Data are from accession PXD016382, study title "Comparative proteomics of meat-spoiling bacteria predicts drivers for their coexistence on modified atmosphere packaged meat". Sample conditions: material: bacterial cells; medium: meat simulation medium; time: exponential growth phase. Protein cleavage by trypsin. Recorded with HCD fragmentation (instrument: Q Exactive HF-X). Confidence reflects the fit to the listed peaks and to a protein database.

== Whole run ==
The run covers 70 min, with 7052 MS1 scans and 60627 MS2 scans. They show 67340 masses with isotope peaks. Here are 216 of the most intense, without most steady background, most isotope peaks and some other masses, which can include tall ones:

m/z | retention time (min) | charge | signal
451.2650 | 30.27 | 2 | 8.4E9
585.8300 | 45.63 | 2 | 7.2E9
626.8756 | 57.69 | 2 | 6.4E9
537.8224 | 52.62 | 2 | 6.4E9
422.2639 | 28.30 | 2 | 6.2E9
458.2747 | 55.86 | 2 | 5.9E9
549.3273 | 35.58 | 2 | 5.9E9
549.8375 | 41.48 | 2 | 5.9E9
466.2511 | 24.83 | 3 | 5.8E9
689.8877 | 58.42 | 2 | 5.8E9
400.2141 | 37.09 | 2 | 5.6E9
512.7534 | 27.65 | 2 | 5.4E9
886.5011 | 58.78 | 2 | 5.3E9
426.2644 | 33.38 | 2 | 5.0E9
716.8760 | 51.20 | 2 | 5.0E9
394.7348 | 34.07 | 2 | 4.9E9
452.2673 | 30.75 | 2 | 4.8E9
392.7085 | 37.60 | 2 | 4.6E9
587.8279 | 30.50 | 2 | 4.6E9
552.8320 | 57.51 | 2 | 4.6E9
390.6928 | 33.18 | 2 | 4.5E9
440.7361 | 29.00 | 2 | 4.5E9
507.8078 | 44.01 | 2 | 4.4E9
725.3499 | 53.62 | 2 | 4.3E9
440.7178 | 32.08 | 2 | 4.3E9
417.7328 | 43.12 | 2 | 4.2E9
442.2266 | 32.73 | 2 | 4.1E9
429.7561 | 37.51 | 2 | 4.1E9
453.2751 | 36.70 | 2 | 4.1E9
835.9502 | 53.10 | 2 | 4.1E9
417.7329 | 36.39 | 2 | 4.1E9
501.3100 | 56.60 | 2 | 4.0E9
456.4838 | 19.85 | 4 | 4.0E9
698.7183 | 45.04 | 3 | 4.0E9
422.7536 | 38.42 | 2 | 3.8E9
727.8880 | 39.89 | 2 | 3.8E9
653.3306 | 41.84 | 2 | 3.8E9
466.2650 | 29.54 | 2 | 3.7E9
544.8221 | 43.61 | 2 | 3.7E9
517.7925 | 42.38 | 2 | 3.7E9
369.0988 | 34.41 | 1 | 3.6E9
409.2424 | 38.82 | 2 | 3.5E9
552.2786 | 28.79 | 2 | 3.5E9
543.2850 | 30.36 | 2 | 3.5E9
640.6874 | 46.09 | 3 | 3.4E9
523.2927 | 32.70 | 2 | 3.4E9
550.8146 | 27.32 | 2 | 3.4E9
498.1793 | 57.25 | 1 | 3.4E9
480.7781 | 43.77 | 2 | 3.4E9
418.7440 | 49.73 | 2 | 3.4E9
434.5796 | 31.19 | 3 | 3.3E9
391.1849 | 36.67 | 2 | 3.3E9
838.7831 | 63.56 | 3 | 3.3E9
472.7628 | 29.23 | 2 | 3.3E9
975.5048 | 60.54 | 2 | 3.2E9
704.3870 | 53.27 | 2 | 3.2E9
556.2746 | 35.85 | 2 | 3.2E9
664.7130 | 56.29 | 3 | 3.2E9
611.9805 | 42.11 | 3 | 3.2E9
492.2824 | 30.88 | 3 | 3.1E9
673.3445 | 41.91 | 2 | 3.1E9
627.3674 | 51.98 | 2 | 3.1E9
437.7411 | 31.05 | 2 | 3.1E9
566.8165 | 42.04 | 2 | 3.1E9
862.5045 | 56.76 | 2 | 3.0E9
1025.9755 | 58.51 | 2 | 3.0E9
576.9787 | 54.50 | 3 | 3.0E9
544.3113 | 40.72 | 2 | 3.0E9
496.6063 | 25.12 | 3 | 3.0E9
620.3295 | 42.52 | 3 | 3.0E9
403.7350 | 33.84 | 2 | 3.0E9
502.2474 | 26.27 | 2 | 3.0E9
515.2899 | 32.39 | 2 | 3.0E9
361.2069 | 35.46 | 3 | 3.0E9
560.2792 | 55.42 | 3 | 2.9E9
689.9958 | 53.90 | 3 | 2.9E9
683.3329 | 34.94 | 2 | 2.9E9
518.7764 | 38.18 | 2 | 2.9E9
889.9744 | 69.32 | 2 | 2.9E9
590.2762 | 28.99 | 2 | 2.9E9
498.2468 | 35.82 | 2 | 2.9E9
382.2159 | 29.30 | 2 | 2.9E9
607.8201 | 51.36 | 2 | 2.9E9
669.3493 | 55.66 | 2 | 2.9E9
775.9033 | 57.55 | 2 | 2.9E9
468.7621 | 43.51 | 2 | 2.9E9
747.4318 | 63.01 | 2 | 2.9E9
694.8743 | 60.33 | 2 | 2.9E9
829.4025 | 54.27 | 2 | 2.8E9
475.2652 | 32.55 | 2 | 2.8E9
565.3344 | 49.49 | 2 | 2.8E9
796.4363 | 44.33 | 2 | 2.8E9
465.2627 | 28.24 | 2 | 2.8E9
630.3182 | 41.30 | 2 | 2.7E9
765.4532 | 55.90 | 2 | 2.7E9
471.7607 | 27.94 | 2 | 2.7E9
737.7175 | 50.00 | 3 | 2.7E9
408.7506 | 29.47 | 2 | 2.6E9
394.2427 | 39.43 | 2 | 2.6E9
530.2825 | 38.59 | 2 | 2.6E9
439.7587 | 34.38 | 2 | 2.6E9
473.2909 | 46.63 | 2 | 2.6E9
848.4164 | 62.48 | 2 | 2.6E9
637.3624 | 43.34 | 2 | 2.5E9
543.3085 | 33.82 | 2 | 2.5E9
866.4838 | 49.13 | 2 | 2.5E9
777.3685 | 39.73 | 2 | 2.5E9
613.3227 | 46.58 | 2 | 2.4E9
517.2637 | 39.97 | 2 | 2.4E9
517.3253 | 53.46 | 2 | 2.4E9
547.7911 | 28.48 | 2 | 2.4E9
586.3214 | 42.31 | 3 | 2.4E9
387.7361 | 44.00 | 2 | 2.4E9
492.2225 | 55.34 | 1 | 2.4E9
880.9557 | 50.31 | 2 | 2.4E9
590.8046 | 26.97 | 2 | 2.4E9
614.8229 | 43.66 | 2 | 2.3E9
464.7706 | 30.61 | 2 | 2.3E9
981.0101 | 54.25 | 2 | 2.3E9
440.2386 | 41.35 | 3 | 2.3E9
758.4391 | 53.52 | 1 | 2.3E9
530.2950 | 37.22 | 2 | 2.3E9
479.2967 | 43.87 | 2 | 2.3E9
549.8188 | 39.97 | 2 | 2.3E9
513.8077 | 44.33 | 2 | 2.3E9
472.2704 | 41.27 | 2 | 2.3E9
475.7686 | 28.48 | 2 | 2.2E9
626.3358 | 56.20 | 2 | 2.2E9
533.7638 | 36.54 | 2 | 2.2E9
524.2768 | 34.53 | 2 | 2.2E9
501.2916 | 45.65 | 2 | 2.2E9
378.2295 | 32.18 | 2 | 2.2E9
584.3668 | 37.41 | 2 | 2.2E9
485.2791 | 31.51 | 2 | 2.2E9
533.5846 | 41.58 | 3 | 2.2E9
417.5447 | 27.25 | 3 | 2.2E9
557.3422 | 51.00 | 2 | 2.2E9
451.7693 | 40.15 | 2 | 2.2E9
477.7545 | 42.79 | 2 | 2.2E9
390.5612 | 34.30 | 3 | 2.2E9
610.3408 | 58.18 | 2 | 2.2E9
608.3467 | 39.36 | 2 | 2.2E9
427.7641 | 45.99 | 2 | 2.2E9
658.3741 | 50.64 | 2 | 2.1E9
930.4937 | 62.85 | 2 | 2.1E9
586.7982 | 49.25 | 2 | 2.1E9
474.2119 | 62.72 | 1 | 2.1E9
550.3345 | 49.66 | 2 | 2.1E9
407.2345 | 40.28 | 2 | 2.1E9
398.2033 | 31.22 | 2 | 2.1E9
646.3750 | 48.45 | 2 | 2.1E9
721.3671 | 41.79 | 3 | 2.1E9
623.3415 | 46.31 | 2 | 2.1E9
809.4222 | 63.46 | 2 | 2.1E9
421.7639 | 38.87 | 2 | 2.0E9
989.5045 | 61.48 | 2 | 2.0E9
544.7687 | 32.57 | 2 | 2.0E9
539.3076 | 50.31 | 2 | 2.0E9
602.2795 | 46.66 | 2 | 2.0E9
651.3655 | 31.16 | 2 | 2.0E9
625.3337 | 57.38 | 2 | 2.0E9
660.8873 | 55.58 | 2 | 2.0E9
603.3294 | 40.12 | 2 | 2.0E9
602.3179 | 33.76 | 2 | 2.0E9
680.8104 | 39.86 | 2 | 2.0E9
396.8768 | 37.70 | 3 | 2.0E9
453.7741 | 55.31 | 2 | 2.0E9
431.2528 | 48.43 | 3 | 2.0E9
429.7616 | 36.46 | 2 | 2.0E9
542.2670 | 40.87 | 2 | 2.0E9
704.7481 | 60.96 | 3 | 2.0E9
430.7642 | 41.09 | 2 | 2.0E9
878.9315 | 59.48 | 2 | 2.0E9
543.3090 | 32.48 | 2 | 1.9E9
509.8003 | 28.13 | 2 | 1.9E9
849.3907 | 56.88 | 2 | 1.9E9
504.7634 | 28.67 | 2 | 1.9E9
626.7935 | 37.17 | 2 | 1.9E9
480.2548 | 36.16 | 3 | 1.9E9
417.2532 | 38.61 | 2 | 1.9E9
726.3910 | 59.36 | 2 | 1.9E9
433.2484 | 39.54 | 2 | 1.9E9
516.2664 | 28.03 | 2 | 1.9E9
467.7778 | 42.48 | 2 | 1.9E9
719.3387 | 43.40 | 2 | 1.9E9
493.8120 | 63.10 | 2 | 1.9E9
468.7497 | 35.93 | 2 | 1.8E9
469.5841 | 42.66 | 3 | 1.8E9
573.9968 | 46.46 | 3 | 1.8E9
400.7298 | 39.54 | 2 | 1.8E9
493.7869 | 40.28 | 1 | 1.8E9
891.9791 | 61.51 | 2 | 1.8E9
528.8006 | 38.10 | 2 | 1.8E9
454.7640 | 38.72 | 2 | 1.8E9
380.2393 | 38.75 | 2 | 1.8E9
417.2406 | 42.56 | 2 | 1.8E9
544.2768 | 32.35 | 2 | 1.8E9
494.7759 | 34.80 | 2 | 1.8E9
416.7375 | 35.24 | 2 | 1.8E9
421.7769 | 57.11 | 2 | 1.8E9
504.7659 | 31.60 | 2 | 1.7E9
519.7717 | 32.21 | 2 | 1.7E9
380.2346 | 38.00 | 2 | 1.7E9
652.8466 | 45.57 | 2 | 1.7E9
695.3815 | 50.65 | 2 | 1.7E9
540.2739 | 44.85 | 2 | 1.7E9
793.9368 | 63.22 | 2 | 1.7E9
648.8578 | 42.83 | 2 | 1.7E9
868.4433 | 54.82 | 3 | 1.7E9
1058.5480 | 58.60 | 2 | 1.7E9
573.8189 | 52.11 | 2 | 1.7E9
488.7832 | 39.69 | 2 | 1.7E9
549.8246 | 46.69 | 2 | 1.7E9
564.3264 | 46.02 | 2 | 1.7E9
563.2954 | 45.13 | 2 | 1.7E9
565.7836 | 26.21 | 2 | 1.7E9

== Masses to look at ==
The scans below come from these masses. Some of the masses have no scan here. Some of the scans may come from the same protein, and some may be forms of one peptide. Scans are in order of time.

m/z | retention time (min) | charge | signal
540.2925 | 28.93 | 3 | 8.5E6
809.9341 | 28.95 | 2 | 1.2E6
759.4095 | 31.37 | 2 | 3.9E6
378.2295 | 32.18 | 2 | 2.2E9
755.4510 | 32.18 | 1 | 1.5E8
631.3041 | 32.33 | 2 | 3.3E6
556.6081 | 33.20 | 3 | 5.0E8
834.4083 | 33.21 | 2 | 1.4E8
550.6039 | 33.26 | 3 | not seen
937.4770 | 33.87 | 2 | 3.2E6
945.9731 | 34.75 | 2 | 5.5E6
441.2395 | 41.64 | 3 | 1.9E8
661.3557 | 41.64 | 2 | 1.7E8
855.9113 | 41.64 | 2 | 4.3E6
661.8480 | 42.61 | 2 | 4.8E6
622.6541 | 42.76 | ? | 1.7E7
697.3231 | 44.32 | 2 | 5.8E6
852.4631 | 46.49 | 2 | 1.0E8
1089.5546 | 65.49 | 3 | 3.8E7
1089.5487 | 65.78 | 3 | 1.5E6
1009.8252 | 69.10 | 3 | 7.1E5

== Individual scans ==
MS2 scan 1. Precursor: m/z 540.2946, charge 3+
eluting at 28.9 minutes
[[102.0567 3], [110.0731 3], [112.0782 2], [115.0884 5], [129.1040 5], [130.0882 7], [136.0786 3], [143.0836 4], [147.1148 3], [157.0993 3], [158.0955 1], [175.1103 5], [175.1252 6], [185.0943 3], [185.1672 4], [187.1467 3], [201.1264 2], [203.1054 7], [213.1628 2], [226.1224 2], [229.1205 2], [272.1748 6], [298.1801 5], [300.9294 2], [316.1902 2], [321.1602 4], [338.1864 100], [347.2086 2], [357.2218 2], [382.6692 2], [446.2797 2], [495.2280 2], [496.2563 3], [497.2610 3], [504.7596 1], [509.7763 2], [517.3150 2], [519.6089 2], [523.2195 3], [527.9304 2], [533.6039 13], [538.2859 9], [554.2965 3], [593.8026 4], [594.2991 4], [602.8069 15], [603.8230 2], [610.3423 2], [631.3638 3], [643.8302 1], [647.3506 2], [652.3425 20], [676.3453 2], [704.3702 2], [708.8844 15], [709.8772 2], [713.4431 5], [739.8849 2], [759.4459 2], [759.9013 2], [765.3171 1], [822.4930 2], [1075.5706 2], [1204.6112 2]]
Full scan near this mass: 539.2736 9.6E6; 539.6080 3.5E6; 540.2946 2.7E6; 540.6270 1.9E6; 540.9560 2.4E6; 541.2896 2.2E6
Ions assigned: 347.2086 y3 +ATR, 446.2797 y4 +V, 517.3150 y5 +A, 631.3638 y6 +N, 759.4459 y7 +K, 509.7763 y10++ +SGD, 1075.5706 y11 +G, 538.2859 y11++, 1204.6112 y12 +E, 602.8069 y12++, 652.3425 y13++ +V, 708.8844 y14++ +I, 203.1054 b2 +TT, 316.1902 b3 +I, 158.0955 y1-NH3, 593.8026 y12-H2O++, 594.2991 y12-NH3++, 643.8302 y13-NH3++, 185.0943 b2-H2O, 298.1801 b3-H2O, 175.1103 a2, 102.0567 imm. E
Hits:
- TTIVEGSGDKNAVATR	99%

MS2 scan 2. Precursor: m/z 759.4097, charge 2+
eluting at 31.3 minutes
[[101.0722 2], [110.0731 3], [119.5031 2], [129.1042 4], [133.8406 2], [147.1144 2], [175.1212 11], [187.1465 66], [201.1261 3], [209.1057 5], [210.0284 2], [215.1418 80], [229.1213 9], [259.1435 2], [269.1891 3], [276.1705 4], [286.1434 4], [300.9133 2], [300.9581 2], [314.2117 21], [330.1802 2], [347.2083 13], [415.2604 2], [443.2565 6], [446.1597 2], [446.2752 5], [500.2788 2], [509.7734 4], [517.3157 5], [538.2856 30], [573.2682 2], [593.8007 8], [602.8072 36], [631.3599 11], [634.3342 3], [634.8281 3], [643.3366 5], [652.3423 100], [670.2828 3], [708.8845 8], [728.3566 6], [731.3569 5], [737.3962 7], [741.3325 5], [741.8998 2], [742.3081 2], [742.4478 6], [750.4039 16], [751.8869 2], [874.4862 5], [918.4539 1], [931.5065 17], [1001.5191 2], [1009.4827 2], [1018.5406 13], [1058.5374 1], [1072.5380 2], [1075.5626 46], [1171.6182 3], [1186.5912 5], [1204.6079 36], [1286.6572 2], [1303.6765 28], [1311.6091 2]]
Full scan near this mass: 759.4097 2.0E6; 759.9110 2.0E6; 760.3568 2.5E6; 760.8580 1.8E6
Relative to scan 1, this peptide measures about 101.06 Da lighter. Shared peaks include that scan's y6, y10++, y11, y11++, y12, y12++, y13++ and y14++.
Ions assigned: 175.1212 y1 +R, 276.1705 y2 +T, 347.2083 y3 +A, 446.2752 y4 +V, 517.3157 y5 +A, 631.3599 y6 +N, 874.4862 y8 +DK, 931.5065 y9 +G, 1018.5406 y10 +S, 509.7734 y10++, 1075.5626 y11 +G, 538.2856 y11++, 1204.6079 y12 +E, 602.8072 y12++, 1303.6765 y13 +V, 652.3423 y13++, 708.8845 y14++ +I, 215.1418 b2 +TI, 314.2117 b3 +V, 443.2565 b4 +E, 500.2788 b5 +G, 1072.5380 b11, 1171.6182 b12 +V, 259.1435 y2-NH3, 330.1802 y3-NH3, 1001.5191 y10-NH3, 1058.5374 y11-NH3, 1186.5912 y12-H2O, 593.8007 y12-H2O++, 1286.6572 y13-NH3, 643.3366 y13-H2O++, 187.1465 a2, 415.2604 a4, 750.4039 p-H2O++, 201.1261 int VE-CO, 229.1213 int VE, 286.1434 int VEG
Hits:
- TIVEGSGDKNAVATR	99%

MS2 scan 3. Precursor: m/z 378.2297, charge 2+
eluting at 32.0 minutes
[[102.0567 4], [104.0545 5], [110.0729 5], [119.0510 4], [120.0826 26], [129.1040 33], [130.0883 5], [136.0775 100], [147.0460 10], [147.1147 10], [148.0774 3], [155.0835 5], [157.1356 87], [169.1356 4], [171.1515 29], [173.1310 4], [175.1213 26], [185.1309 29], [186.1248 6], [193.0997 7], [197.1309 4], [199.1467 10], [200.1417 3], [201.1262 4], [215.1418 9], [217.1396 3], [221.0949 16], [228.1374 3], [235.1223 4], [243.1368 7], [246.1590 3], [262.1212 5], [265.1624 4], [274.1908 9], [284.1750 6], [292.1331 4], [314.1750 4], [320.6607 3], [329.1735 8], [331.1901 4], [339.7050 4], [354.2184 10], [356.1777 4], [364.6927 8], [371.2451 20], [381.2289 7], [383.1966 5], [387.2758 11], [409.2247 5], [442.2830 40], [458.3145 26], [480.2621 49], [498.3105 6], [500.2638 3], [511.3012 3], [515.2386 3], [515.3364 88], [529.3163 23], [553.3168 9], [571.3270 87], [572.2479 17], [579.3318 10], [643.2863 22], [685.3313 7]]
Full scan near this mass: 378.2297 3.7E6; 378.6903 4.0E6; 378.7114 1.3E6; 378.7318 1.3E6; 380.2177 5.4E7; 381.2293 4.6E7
Ions assigned: 175.1213 y1 +R, 274.1908 y2 +V, 371.2451 y3 +P, 442.2830 y4 +A, 571.3270 y5 +E, 185.1309 b2 +AL, 314.1750 b3 +E, 354.2184 y3-NH3, 553.3168 y5-H2O, 157.1356 a2, 102.0567 imm. E
Hits:
- ALEAPVR	98%

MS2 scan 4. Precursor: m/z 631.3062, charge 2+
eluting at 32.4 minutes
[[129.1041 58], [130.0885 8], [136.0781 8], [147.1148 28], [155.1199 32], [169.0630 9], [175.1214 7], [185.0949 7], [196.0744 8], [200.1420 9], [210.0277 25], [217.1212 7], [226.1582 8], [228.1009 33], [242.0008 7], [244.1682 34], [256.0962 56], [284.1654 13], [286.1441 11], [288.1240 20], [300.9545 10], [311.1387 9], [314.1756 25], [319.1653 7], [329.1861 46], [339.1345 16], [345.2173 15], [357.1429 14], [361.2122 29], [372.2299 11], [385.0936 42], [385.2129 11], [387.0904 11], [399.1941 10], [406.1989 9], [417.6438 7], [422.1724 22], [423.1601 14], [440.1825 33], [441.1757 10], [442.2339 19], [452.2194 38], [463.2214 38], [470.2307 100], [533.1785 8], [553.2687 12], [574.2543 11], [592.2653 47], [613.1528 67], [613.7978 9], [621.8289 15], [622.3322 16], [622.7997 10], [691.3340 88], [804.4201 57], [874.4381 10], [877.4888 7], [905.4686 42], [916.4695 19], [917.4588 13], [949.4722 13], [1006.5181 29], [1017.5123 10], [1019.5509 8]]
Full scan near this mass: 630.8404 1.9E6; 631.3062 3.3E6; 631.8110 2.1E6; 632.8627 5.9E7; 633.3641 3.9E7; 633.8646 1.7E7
Ions assigned: 147.1148 y1 +K, 319.1653 y3 +GD, 406.1989 y4 +S, 463.2214 y5 +G, 592.2653 y6 +E, 691.3340 y7 +V, 804.4201 y8 +I, 905.4686 y9 +T, 1006.5181 y10 +T, 256.0962 b2 +[Delta:H(2)C(2)]-DN, 357.1429 b3 +T, 129.1041 y1-H2O, 130.0885 y1-NH3, 574.2543 y6-H2O, 288.1240 y6-NH3++, 339.1345 b3-H2O, 440.1825 b4-H2O, 553.2687 b5-H2O, 228.1009 a2, 622.7997 p-NH3++, 286.1441 int VEG
Hits:
- [Delta:H(2)C(2)]-DNTTIVEGSGDK	85%

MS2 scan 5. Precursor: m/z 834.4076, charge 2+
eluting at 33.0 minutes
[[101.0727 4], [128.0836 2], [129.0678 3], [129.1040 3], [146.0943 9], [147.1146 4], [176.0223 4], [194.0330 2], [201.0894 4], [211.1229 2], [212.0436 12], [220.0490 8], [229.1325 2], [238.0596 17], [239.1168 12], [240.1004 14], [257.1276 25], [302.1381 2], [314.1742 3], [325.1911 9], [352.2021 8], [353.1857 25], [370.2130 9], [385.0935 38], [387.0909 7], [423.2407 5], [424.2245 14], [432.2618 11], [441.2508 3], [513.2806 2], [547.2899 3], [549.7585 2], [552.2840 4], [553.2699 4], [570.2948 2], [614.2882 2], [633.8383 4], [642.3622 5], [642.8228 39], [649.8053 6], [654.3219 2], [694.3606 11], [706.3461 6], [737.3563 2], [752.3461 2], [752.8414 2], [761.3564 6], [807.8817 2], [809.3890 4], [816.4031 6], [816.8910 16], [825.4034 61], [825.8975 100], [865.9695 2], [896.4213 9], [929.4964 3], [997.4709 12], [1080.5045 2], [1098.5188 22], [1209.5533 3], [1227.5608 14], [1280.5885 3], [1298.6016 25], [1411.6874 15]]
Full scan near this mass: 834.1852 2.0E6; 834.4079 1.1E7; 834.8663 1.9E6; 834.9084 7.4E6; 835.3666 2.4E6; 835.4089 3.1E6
Ions assigned: 147.1146 y1 +K, 432.2618 y3 +RE, 547.2899 y4 +D, 694.3606 y5 +F, 809.3890 y6 +D, 896.4213 y7 +S, 997.4709 y8 +T, 1098.5188 y9 +T, 549.7585 y9++, 1227.5608 y10 +E, 614.2882 y10++, 1298.6016 y11 +A, 649.8053 y11++, 1411.6874 y12 +I, 706.3461 y12++, 257.1276 b2 +QQ, 370.2130 b3 +I, 441.2508 b4 +A, 570.2948 b5 +E, 761.3564 b13++, 129.1040 y1-H2O, 1080.5045 y9-H2O, 1209.5533 y10-H2O, 1280.5885 y11-H2O, 239.1168 b2-H2O, 240.1004 b2-NH3, 352.2021 b3-H2O, 353.1857 b3-NH3, 423.2407 b4-H2O, 424.2245 b4-NH3, 552.2840 b5-H2O, 553.2699 b5-NH3, 654.3219 b6-NH3, 752.3461 b13-H2O++, 752.8414 b13-NH3++, 101.0727 a1, 229.1325 a2, 825.4034 p-H2O++, 825.8975 p-NH3++, 201.0894 int AE, 302.1381 int AET, 314.1742 int IAE
Hits:
- QQIAETTSDFDREK	99%

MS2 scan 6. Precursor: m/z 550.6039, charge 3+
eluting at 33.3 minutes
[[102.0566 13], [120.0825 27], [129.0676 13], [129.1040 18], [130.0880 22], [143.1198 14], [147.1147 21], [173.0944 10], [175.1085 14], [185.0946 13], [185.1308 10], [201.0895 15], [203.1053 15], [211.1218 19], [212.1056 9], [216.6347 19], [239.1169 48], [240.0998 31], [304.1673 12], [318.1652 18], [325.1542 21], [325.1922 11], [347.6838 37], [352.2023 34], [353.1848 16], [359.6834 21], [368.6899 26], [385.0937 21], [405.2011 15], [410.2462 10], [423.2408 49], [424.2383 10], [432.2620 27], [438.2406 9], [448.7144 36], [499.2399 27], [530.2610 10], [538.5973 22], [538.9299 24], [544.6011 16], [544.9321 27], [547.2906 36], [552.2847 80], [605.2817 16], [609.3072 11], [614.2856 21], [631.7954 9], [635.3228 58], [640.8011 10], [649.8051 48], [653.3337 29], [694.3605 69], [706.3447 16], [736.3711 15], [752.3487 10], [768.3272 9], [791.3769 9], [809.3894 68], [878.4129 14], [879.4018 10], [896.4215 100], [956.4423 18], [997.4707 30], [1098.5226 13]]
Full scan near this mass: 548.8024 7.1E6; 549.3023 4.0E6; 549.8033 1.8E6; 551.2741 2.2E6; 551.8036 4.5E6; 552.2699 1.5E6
Ions assigned: no ion series assigned
Hits: unidentified

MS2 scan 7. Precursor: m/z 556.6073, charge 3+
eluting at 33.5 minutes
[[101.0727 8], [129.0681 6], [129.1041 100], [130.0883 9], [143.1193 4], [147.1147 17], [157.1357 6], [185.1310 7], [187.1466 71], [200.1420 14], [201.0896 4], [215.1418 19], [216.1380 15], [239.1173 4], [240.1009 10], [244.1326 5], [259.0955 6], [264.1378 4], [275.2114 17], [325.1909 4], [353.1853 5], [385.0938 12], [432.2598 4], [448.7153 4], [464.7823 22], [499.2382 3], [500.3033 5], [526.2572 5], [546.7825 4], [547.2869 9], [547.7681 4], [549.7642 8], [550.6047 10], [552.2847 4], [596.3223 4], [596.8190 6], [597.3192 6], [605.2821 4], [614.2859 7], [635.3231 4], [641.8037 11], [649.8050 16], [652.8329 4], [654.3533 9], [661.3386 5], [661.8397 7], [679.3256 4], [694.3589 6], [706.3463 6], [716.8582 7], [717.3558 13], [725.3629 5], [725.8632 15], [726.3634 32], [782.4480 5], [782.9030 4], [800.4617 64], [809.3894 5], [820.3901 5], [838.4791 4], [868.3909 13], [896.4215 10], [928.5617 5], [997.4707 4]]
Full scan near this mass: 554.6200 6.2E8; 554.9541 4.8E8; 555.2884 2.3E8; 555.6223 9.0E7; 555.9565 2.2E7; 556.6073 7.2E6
Same neutral mass as scan 5, in a different charge state and at about the same time. The peaks in common include that scan's y5, y6, y7, y8, y9++, y10++, y11++ and y12++.
Ions assigned: 147.1147 y1 +K, 432.2598 y3 +RE, 547.2869 y4 +D, 694.3589 y5 +F, 809.3894 y6 +D, 896.4215 y7 +S, 448.7153 y7++, 997.4707 y8 +T, 499.2382 y8++, 549.7642 y9++ +T, 614.2859 y10++ +E, 649.8050 y11++ +A, 706.3463 y12++ +I, 129.1041 y1-H2O, 130.0883 y1-NH3, 605.2821 y10-H2O++, 239.1173 b2-H2O, 240.1009 b2-NH3, 353.1853 b3-NH3, 552.2847 b5-H2O, 101.0727 a1, 550.6047 p-H2O+++
Hits:
- QQIAETTSDFDREK	99%

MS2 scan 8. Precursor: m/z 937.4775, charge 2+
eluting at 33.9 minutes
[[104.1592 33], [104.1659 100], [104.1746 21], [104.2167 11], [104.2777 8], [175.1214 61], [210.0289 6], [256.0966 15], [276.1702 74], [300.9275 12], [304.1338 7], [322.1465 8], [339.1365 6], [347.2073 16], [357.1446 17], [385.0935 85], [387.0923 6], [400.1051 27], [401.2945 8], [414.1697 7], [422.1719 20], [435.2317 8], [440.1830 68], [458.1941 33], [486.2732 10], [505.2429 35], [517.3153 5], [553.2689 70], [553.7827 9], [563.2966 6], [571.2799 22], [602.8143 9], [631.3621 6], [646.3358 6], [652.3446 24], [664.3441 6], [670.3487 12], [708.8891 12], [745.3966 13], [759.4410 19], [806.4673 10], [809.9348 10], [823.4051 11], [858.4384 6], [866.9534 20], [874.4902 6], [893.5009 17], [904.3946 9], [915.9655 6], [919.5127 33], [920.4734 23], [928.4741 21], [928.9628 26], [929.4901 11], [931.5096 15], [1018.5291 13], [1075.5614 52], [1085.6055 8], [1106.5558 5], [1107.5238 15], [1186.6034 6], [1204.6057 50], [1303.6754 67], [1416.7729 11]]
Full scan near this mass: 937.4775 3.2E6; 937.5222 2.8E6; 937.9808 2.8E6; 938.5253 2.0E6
Against scan 4, the neutral mass is about 612.34 Da heavier. Shared peaks include scan 4's b2 and b3. Shifted by that mass: that scan's y3 to 931.5096 (y9 here), y5 to 1075.5614 (y11 here), y6 to 1204.6057 (y12 here), y7 to 1303.6754 (y13 here), y8 to 1416.7729 (y14 here).
Ions assigned: 175.1214 y1 +R, 276.1702 y2 +T, 347.2073 y3 +A, 517.3153 y5 +AV, 631.3621 y6 +N, 874.4902 y8 +DK, 931.5096 y9 +G, 1075.5614 y11 +GS, 1204.6057 y12 +E, 602.8143 y12++, 1303.6754 y13 +V, 652.3446 y13++, 1416.7729 y14 +I, 708.8891 y14++, 809.9348 y16++ +TT, 866.9534 y17++ +N, 256.0966 b2 +[Delta:H(2)C(2)]-DN, 357.1446 b3 +T, 458.1941 b4 +T, 571.2799 b5 +I, 670.3487 b6 +V, 1186.6034 y12-H2O, 858.4384 y17-NH3++, 339.1365 b3-H2O, 440.1830 b4-H2O, 553.2689 b5-H2O, 928.4741 p-H2O++, 928.9628 p-NH3++
Hits:
- [Delta:H(2)C(2)]-DNTTIVEGSGDKNAVATR	90%

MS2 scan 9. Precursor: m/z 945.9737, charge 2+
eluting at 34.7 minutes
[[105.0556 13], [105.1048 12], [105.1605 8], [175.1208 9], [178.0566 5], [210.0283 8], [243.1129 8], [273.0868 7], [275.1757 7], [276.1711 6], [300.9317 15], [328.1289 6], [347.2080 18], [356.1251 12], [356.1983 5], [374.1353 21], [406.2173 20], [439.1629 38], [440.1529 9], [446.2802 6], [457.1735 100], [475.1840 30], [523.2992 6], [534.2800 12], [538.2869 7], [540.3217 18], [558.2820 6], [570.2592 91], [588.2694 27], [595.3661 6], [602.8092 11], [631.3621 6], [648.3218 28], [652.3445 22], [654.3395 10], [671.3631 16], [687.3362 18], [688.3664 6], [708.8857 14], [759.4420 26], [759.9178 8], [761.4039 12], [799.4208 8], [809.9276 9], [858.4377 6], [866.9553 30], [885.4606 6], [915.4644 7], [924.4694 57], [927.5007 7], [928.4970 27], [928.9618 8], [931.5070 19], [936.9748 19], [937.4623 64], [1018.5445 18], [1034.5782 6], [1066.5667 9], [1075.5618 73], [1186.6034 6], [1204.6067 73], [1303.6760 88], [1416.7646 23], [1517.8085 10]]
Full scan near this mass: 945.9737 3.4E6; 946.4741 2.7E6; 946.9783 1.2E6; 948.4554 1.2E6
Against scan 8, this peptide measures about 16.99 Da heavier. The peaks in common include that scan's y12, y12++, y13, y13++, y14, y14++, y16++ and y17++. Shifted by that mass: scan 8's b2 to 273.0868, b3 to 374.1353, b4 to 475.1840, b5 to 588.2694, b6 to 687.3362.
Ions assigned: 175.1208 y1 +R, 276.1711 y2 +T, 347.2080 y3 +A, 446.2802 y4 +V, 631.3621 y6 +NA, 931.5070 y9 +GDK, 1018.5445 y10 +S, 1075.5618 y11 +G, 538.2869 y11++, 1204.6067 y12 +E, 602.8092 y12++, 1303.6760 y13 +V, 652.3445 y13++, 1416.7646 y14 +I, 708.8857 y14++, 1517.8085 y15 +T, 809.9276 y16++ +T, 866.9553 y17++ +N, 273.0868 b2 +[Carbamyl]-DN, 374.1353 b3 +T, 475.1840 b4 +T, 588.2694 b5 +I, 687.3362 b6 +V, 1186.6034 y12-H2O, 858.4377 y17-NH3++, 356.1251 b3-H2O, 457.1735 b4-H2O, 570.2592 b5-H2O, 936.9748 p-H2O++, 937.4623 p-NH3++, 356.1983 int NAVA
Hits:
- [Carbamyl]-DNTTIVEGSGDKNAVATR	85%

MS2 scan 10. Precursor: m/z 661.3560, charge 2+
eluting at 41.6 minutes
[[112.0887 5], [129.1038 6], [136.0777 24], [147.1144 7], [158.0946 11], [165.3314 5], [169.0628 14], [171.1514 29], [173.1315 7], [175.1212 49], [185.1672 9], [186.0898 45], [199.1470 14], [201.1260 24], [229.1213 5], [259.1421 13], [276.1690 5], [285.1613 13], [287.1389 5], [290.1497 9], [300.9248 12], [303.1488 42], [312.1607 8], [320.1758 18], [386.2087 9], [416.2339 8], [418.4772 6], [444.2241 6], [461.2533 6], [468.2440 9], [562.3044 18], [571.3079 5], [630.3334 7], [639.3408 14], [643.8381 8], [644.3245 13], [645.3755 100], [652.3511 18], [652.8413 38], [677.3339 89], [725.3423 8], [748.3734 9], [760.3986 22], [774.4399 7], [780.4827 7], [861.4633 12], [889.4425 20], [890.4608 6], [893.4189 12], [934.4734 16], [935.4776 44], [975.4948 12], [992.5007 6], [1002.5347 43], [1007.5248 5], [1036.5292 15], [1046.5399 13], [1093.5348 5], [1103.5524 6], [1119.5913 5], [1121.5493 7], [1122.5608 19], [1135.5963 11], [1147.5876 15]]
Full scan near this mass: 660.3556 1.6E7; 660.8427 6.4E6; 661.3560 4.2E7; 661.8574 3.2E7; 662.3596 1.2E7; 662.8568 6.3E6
Ions assigned: 175.1212 y1 +R, 276.1690 y2 +T, 461.2533 y4 +NA, 645.3755 y6 +AL, 760.3986 y7 +D, 889.4425 y8 +E, 1002.5347 y9 +I, 320.1758 b2 +YR, 562.3044 b4 +IE, 677.3339 b5 +D, 748.3734 b6 +A, 861.4633 b7 +L, 975.4948 b8 +N, 1046.5399 b9 +A, 1147.5876 b10 +T, 158.0946 y1-NH3, 259.1421 y2-NH3, 444.2241 y4-NH3, 571.3079 y10-NH3++, 303.1488 b2-NH3, 416.2339 b3-NH3, 1119.5913 a10, 652.3511 p-H2O++, 652.8413 p-NH3++, 186.0898 int NA, 287.1389 int NAT, 112.0887 imm. R-NH3, 136.0777 imm. Y
Hits:
- YRIEDALNATR	99%

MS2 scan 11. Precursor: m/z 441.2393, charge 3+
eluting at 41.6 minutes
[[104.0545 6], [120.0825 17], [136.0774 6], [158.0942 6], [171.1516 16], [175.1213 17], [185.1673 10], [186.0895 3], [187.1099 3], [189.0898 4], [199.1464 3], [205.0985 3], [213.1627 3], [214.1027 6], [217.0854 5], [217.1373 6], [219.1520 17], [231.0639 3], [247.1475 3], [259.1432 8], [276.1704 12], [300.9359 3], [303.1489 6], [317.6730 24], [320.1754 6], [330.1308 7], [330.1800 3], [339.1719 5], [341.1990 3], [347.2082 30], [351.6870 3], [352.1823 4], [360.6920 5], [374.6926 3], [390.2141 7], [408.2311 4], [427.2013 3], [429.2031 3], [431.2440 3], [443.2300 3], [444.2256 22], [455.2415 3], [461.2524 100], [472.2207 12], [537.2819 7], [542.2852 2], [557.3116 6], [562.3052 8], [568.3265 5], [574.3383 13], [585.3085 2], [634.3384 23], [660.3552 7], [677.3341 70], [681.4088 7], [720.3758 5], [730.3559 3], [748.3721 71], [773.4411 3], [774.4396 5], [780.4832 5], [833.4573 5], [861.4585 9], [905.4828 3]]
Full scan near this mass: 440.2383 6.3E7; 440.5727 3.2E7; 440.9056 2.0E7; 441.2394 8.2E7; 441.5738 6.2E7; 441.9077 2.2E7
The same neutral mass as scan 10, at another charge and at about the same time. Recurring here: that scan's b2, b4, b5, b6, b7, y1, y2 and y4.
Ions assigned: 175.1213 y1 +R, 276.1704 y2 +T, 347.2082 y3 +A, 461.2524 y4 +N, 574.3383 y5 +L, 320.1754 b2 +YR, 217.1373 b3++ +I, 562.3052 b4 +E, 677.3341 b5 +D, 339.1719 b5++, 748.3721 b6 +A, 374.6926 b6++, 861.4585 b7 +L, 158.0942 y1-NH3, 259.1432 y2-NH3, 330.1800 y3-NH3, 444.2256 y4-NH3, 557.3116 y5-NH3, 303.1489 b2-NH3, 730.3559 b6-H2O, 720.3758 a6, 833.4573 a7, 186.0895 int NA, 429.2031 int IEDA, 136.0774 imm. Y
Hits:
- YRIEDALNATR	99%

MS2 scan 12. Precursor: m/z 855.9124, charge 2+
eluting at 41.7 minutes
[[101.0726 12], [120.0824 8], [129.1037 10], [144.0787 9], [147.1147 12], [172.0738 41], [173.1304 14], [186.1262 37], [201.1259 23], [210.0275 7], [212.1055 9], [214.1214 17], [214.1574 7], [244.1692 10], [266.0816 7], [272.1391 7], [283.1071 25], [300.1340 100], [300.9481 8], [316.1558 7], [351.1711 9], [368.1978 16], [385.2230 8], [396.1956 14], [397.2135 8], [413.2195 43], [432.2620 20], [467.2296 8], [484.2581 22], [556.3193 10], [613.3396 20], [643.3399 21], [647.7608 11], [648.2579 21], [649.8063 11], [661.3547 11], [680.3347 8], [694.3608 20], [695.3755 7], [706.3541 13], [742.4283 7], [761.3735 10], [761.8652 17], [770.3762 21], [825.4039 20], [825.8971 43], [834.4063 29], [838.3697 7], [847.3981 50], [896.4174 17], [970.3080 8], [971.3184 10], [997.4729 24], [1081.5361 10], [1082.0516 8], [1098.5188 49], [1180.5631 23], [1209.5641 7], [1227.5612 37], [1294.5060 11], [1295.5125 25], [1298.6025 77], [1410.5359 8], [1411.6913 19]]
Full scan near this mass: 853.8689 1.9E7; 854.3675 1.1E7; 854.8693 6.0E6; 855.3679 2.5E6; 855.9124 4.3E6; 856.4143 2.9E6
Relative to scan 5, the neutral mass is about 43.01 Da heavier. Shared peaks include scan 5's y7, y8, y9, y10, y11, y11++, y12 and y12++. Moved by the same mass: that scan's b2 to 300.1340, b3 to 413.2195, b4 to 484.2581.
Ions assigned: 147.1147 y1 +K, 432.2620 y3 +RE, 694.3608 y5 +FD, 896.4174 y7 +SD, 997.4729 y8 +T, 1098.5188 y9 +T, 1227.5612 y10 +E, 1298.6025 y11 +A, 649.8063 y11++, 1411.6913 y12 +I, 706.3541 y12++, 770.3762 y13++ +Q, 172.0738 b1 +[Carbamyl]-Q, 300.1340 b2 +Q, 413.2195 b3 +I, 484.2581 b4 +A, 129.1037 y1-H2O, 1209.5641 y10-H2O, 761.3735 y13-H2O++, 761.8652 y13-NH3++, 283.1071 b2-NH3, 396.1956 b3-NH3, 467.2296 b4-NH3, 144.0787 a1, 272.1391 a2, 385.2230 a3, 847.3981 p-NH3++, 101.0726 imm. Q, 120.0824 imm. F
Hits:
- [Carbamyl]-QQIAETTSDFDREK	90%

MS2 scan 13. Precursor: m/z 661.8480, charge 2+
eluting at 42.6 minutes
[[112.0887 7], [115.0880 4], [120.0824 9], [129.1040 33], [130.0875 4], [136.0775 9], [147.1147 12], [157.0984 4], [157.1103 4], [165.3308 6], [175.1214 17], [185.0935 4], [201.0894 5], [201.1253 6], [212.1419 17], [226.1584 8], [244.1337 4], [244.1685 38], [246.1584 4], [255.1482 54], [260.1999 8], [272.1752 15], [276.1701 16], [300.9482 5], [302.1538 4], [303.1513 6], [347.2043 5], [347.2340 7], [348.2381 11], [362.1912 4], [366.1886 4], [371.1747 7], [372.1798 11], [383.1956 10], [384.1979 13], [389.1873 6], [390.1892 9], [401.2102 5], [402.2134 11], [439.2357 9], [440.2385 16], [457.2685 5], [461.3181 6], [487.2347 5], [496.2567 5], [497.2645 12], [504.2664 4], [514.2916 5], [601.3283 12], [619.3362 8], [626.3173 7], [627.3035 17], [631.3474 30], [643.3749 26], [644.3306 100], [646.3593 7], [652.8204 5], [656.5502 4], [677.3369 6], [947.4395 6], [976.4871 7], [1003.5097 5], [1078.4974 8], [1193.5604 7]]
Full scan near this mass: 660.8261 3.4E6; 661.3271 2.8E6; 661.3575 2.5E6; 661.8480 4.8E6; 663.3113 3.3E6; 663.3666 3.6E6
Relative to scan 10, the neutral mass is about 0.98 Da heavier. Shared peaks include scan 10's b5, y1 and y2. Shifted by that mass: that scan's b8 to 976.4871, y6 to 646.3593, y9 to 1003.5097.
Ions assigned: 175.1214 y1 +R, 276.1701 y2 +T, 347.2043 y3 +A, 646.3593 y6 +ALN[Deamidated], 1003.5097 y9 +IED, 677.3369 b5, 976.4871 b8 +ALN[Deamidated], 157.1103 y1-H2O, 303.1513 b2-NH3, 112.0887 imm. R-NH3, 136.0775 imm. Y
Hits:
- YRIEDALN[Deamidated]ATR	55%

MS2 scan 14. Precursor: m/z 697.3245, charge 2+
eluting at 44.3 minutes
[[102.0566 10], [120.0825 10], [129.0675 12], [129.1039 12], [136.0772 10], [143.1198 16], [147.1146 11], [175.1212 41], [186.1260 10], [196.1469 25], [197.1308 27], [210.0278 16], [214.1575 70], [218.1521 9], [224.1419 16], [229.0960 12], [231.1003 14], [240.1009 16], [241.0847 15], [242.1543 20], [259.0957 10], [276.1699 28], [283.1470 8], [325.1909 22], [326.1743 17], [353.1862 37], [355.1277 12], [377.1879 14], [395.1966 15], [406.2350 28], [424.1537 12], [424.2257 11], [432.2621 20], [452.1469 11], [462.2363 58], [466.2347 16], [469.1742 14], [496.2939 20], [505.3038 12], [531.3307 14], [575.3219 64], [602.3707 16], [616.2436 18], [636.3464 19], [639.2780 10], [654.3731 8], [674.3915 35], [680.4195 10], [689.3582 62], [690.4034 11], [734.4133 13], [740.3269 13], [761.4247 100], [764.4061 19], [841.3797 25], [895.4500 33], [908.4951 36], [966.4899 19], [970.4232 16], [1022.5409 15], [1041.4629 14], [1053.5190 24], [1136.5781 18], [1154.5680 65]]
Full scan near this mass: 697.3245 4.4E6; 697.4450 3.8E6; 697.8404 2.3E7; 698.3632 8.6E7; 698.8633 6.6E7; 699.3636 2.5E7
Ions assigned: 175.1212 y1 +R, 639.2780 y5, 740.3269 y6 +T, 841.3797 y7 +T, 970.4232 y8 +E, 1041.4629 y9 +A, 240.1009 b2 +[Gln->pyro-Glu]-QQ, 353.1862 b3 +I, 424.2257 b4 +A, 325.1909 a3, 102.0566 imm. E, 120.0825 imm. F
Hits:
- [Gln->pyro-Glu]-QQIAETTSDFDR	99%

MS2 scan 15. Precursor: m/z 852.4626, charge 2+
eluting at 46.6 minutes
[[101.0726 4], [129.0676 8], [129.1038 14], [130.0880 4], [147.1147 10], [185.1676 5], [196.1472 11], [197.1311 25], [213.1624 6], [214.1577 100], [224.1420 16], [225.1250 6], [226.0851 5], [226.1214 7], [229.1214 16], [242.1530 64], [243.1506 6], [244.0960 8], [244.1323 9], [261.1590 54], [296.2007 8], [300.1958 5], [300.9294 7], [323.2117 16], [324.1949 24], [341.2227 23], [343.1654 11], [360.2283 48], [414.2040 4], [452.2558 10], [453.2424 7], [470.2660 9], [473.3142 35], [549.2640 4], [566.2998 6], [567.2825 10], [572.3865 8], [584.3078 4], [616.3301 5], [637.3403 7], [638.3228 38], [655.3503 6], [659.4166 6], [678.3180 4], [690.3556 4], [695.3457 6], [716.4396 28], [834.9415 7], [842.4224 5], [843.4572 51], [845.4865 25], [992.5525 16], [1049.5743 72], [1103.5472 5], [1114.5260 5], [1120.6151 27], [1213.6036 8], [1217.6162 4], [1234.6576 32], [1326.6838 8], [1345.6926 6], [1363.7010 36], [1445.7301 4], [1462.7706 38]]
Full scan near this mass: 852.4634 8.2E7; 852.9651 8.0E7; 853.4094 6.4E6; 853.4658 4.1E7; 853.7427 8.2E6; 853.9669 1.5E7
Ions assigned: 147.1147 y1 +K, 261.1590 y2 +N, 360.2283 y3 +V, 473.3142 y4 +I, 572.3865 y5 +V, 659.4166 y6 +S, 716.4396 y7 +G, 845.4865 y8 +E, 992.5525 y9 +F, 1049.5743 y10 +G, 1120.6151 y11 +A, 1234.6576 y12 +N, 1363.7010 y13 +E, 1462.7706 y14 +V, 242.1530 b2 +QI, 341.2227 b3 +V, 470.2660 b4 +E, 584.3078 b5 +N, 655.3503 b6 +A, 129.1038 y1-H2O, 130.0880 y1-NH3, 243.1506 y2-H2O, 244.1323 y2-NH3, 1345.6926 y13-H2O, 224.1420 b2-H2O, 225.1250 b2-NH3, 323.2117 b3-H2O, 324.1949 b3-NH3, 452.2558 b4-H2O, 453.2424 b4-NH3, 566.2998 b5-H2O, 567.2825 b5-NH3, 637.3403 b6-H2O, 638.3228 b6-NH3, 695.3457 b7-NH3, 842.4224 b8-NH3, 1114.5260 b11-H2O, 1213.6036 b12-H2O, 1326.6838 b13-H2O, 101.0726 a1, 214.1577 a2, 843.4572 p-H2O++, 129.0676 int AG, 185.1676 int IV-CO, 213.1624 int IV, 226.0851 int EN-H2O, 229.1214 int VE, 244.0960 int EN, 300.1958 int SVI, 343.1654 int VEN, 414.2040 int VENA
Hits:
- QIVENAGFEGSVIVNK	99%

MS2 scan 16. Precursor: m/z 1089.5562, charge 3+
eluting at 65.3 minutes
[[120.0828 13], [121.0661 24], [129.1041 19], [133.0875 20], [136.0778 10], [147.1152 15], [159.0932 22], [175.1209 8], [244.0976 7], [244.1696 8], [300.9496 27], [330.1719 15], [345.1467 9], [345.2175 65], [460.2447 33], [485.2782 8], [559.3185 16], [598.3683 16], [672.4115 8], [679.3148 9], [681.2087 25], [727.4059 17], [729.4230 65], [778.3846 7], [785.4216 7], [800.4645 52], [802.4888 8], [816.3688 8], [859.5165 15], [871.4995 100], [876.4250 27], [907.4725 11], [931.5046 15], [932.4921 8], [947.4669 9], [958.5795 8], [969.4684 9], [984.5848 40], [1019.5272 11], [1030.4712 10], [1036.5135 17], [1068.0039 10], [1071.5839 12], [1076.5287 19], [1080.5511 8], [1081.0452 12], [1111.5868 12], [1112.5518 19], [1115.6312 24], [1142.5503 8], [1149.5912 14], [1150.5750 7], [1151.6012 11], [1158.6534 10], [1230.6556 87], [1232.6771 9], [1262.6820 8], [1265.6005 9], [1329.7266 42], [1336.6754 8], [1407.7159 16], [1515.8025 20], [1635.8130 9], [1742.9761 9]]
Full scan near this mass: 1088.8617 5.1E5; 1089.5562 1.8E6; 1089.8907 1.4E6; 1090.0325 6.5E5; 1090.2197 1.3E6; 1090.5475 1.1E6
Ions assigned: 147.1152 y1 +K, 345.2175 y3 +PT, 460.2447 y4 +D, 559.3185 y5 +V, 672.4115 y6 +I, 729.4230 y7 +G, 800.4645 y8 +A, 871.4995 y9 +A, 984.5848 y10 +I, 1115.6312 y11 +M, 1230.6556 y12 +D, 1329.7266 y13 +V, 1515.8025 y14 +W, 598.3683 b5, 727.4059 b6 +E, 931.5046 b8 +GF, 1151.6012 b10 +GY, 1336.6754 b12 +NA, 1407.7159 b13 +A, 876.4250 b16++ +TNE, 969.4684 b17++ +W, 1076.5287 b19++ +VD, 129.1041 y1-H2O, 1068.0039 b19-NH3++, 244.0976 int NE, 345.1467 int TNE, 485.2782 int KEQV, 120.0828 imm. F, 136.0778 imm. Y, 159.0932 imm. W
Hits:
- LKEQVEGFGYNAATNEWVDMIAAGIVDPTK	99%

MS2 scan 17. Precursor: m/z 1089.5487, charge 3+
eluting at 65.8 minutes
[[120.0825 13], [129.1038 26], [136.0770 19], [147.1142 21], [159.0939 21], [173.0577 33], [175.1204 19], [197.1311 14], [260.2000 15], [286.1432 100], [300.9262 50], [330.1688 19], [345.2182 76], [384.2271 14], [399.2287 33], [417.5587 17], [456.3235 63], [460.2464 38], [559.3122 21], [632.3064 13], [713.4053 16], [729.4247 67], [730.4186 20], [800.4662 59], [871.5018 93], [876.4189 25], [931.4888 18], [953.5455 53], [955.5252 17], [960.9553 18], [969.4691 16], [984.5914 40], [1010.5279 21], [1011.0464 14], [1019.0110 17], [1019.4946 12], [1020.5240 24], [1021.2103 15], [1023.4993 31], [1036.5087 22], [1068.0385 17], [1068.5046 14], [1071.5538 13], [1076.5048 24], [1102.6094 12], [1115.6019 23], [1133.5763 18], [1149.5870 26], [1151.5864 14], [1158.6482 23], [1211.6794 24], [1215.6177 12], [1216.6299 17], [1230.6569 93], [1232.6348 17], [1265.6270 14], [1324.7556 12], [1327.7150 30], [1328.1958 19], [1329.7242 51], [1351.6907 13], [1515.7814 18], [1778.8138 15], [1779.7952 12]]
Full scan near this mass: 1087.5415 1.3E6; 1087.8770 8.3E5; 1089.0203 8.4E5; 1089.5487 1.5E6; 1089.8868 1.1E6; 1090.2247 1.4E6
Same precursor as scan 16 and at about the same time. The peaks in common include scan 16's y5, y7, y8, y9, y10, y12, y13 and y14.
Ions assigned: 147.1142 y1 +K, 345.2182 y3 +PT, 460.2464 y4 +D, 559.3122 y5 +V, 729.4247 y7 +GI, 800.4662 y8 +A, 871.5018 y9 +A, 984.5914 y10 +I, 1115.6019 y11 +M, 1230.6569 y12 +D, 1329.7242 y13 +V, 1515.7814 y14 +W, 931.4888 b8, 1151.5864 b10 +GY, 1265.6270 b11 +N, 876.4189 b16++, 969.4691 b17++ +W, 1019.0110 b18++ +V, 1076.5048 b19++ +D, 129.1038 y1-H2O, 1133.5763 b10-H2O, 960.9553 b17-NH3++, 286.1432 int VEG, 120.0825 imm. F, 136.0770 imm. Y, 159.0939 imm. W
Hits:
- LKEQVEGFGYNAATNEWVDMIAAGIVDPTK	99%

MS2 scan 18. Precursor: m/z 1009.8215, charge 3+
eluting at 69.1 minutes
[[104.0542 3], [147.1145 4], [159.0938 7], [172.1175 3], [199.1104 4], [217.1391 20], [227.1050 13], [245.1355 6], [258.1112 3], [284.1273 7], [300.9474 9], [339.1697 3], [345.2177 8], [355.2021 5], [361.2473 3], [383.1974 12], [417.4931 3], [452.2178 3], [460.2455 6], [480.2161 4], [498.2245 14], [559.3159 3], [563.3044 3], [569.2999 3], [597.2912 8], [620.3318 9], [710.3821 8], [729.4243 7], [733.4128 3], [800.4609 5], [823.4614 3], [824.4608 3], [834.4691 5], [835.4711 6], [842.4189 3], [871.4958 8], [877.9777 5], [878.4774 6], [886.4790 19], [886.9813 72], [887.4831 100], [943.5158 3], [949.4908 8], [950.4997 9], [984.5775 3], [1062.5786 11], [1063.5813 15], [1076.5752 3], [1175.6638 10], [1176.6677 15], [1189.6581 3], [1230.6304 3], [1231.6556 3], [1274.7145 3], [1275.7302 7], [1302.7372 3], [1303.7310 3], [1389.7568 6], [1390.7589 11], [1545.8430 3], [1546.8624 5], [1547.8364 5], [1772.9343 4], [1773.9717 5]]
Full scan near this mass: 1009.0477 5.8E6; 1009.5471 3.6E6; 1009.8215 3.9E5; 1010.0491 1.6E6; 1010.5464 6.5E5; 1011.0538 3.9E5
Ions assigned: 147.1145 y1 +K, 345.2177 y3 +PT, 460.2455 y4 +D, 559.3159 y5 +V, 729.4243 y7 +GI, 800.4609 y8 +A, 871.4958 y9 +A, 984.5775 y10 +I, 258.1112 b2 +EQ, 339.1697 b3-H2O, 104.0542 imm. M, 159.0938 imm. W
Hits:
- EQVEGFGYN[Deamidated]AATNEWVDMIAAGIVDPTK isolated at M+1	40%
- EQVEGFGYNAATN[Deamidated]EWVDMIAAGIVDPTK isolated at M+1	40%
- EQVEGFGYNAATNEWVDMIAAGIVDPTK isolated at M+2	5%
A deamidated peptide is hard to tell from a heavier isotope of the unmodified one.

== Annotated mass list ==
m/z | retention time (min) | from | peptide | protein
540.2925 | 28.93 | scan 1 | TTIVEGSGDKNAVATR | groL
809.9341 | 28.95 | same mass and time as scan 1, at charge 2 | TTIVEGSGDKNAVATR | groL
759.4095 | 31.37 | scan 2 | TIVEGSGDKNAVATR | groL
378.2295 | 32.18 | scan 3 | ALEAPVR | groL
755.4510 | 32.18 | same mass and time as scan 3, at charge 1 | ALEAPVR | groL
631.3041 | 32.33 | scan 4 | [Delta:H(2)C(2)]-DNTTIVEGSGDK | groL
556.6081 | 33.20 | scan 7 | QQIAETTSDFDREK | groL
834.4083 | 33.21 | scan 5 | QQIAETTSDFDREK | groL
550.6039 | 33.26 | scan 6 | unlabelled | -
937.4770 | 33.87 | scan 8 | [Delta:H(2)C(2)]-DNTTIVEGSGDKNAVATR | groL
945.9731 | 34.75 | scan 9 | [Carbamyl]-DNTTIVEGSGDKNAVATR | groL
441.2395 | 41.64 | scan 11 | YRIEDALNATR | groL
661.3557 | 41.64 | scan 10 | YRIEDALNATR | groL
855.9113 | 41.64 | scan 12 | [Carbamyl]-QQIAETTSDFDREK | groL
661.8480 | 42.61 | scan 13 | YRIEDALN[Deamidated]ATR (uncertain) | groL, if the peptide is right
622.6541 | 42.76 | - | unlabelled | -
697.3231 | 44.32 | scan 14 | [Gln->pyro-Glu]-QQIAETTSDFDR | groL
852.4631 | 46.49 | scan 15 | QIVENAGFEGSVIVNK | groL
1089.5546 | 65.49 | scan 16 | LKEQVEGFGYNAATNEWVDMIAAGIVDPTK | groL
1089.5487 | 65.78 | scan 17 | LKEQVEGFGYNAATNEWVDMIAAGIVDPTK | groL
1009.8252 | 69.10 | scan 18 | EQVEGFGYN[Deamidated]AATNEWVDMIAAGIVDPTK isolated at M+1 (uncertain) | groL

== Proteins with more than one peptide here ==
- Scans 1, 2, 3, 4, 5, 7, 8, 9, 10, 11, 12, 14, 15, 16, 17 and 18: 11 peptides of Chaperonin GroEL (groL, A0AB35G257). These scans cover residues 326-343, 349-362, 392-402 and 443-495 of its 539 residues. Scan 13 may belong here too.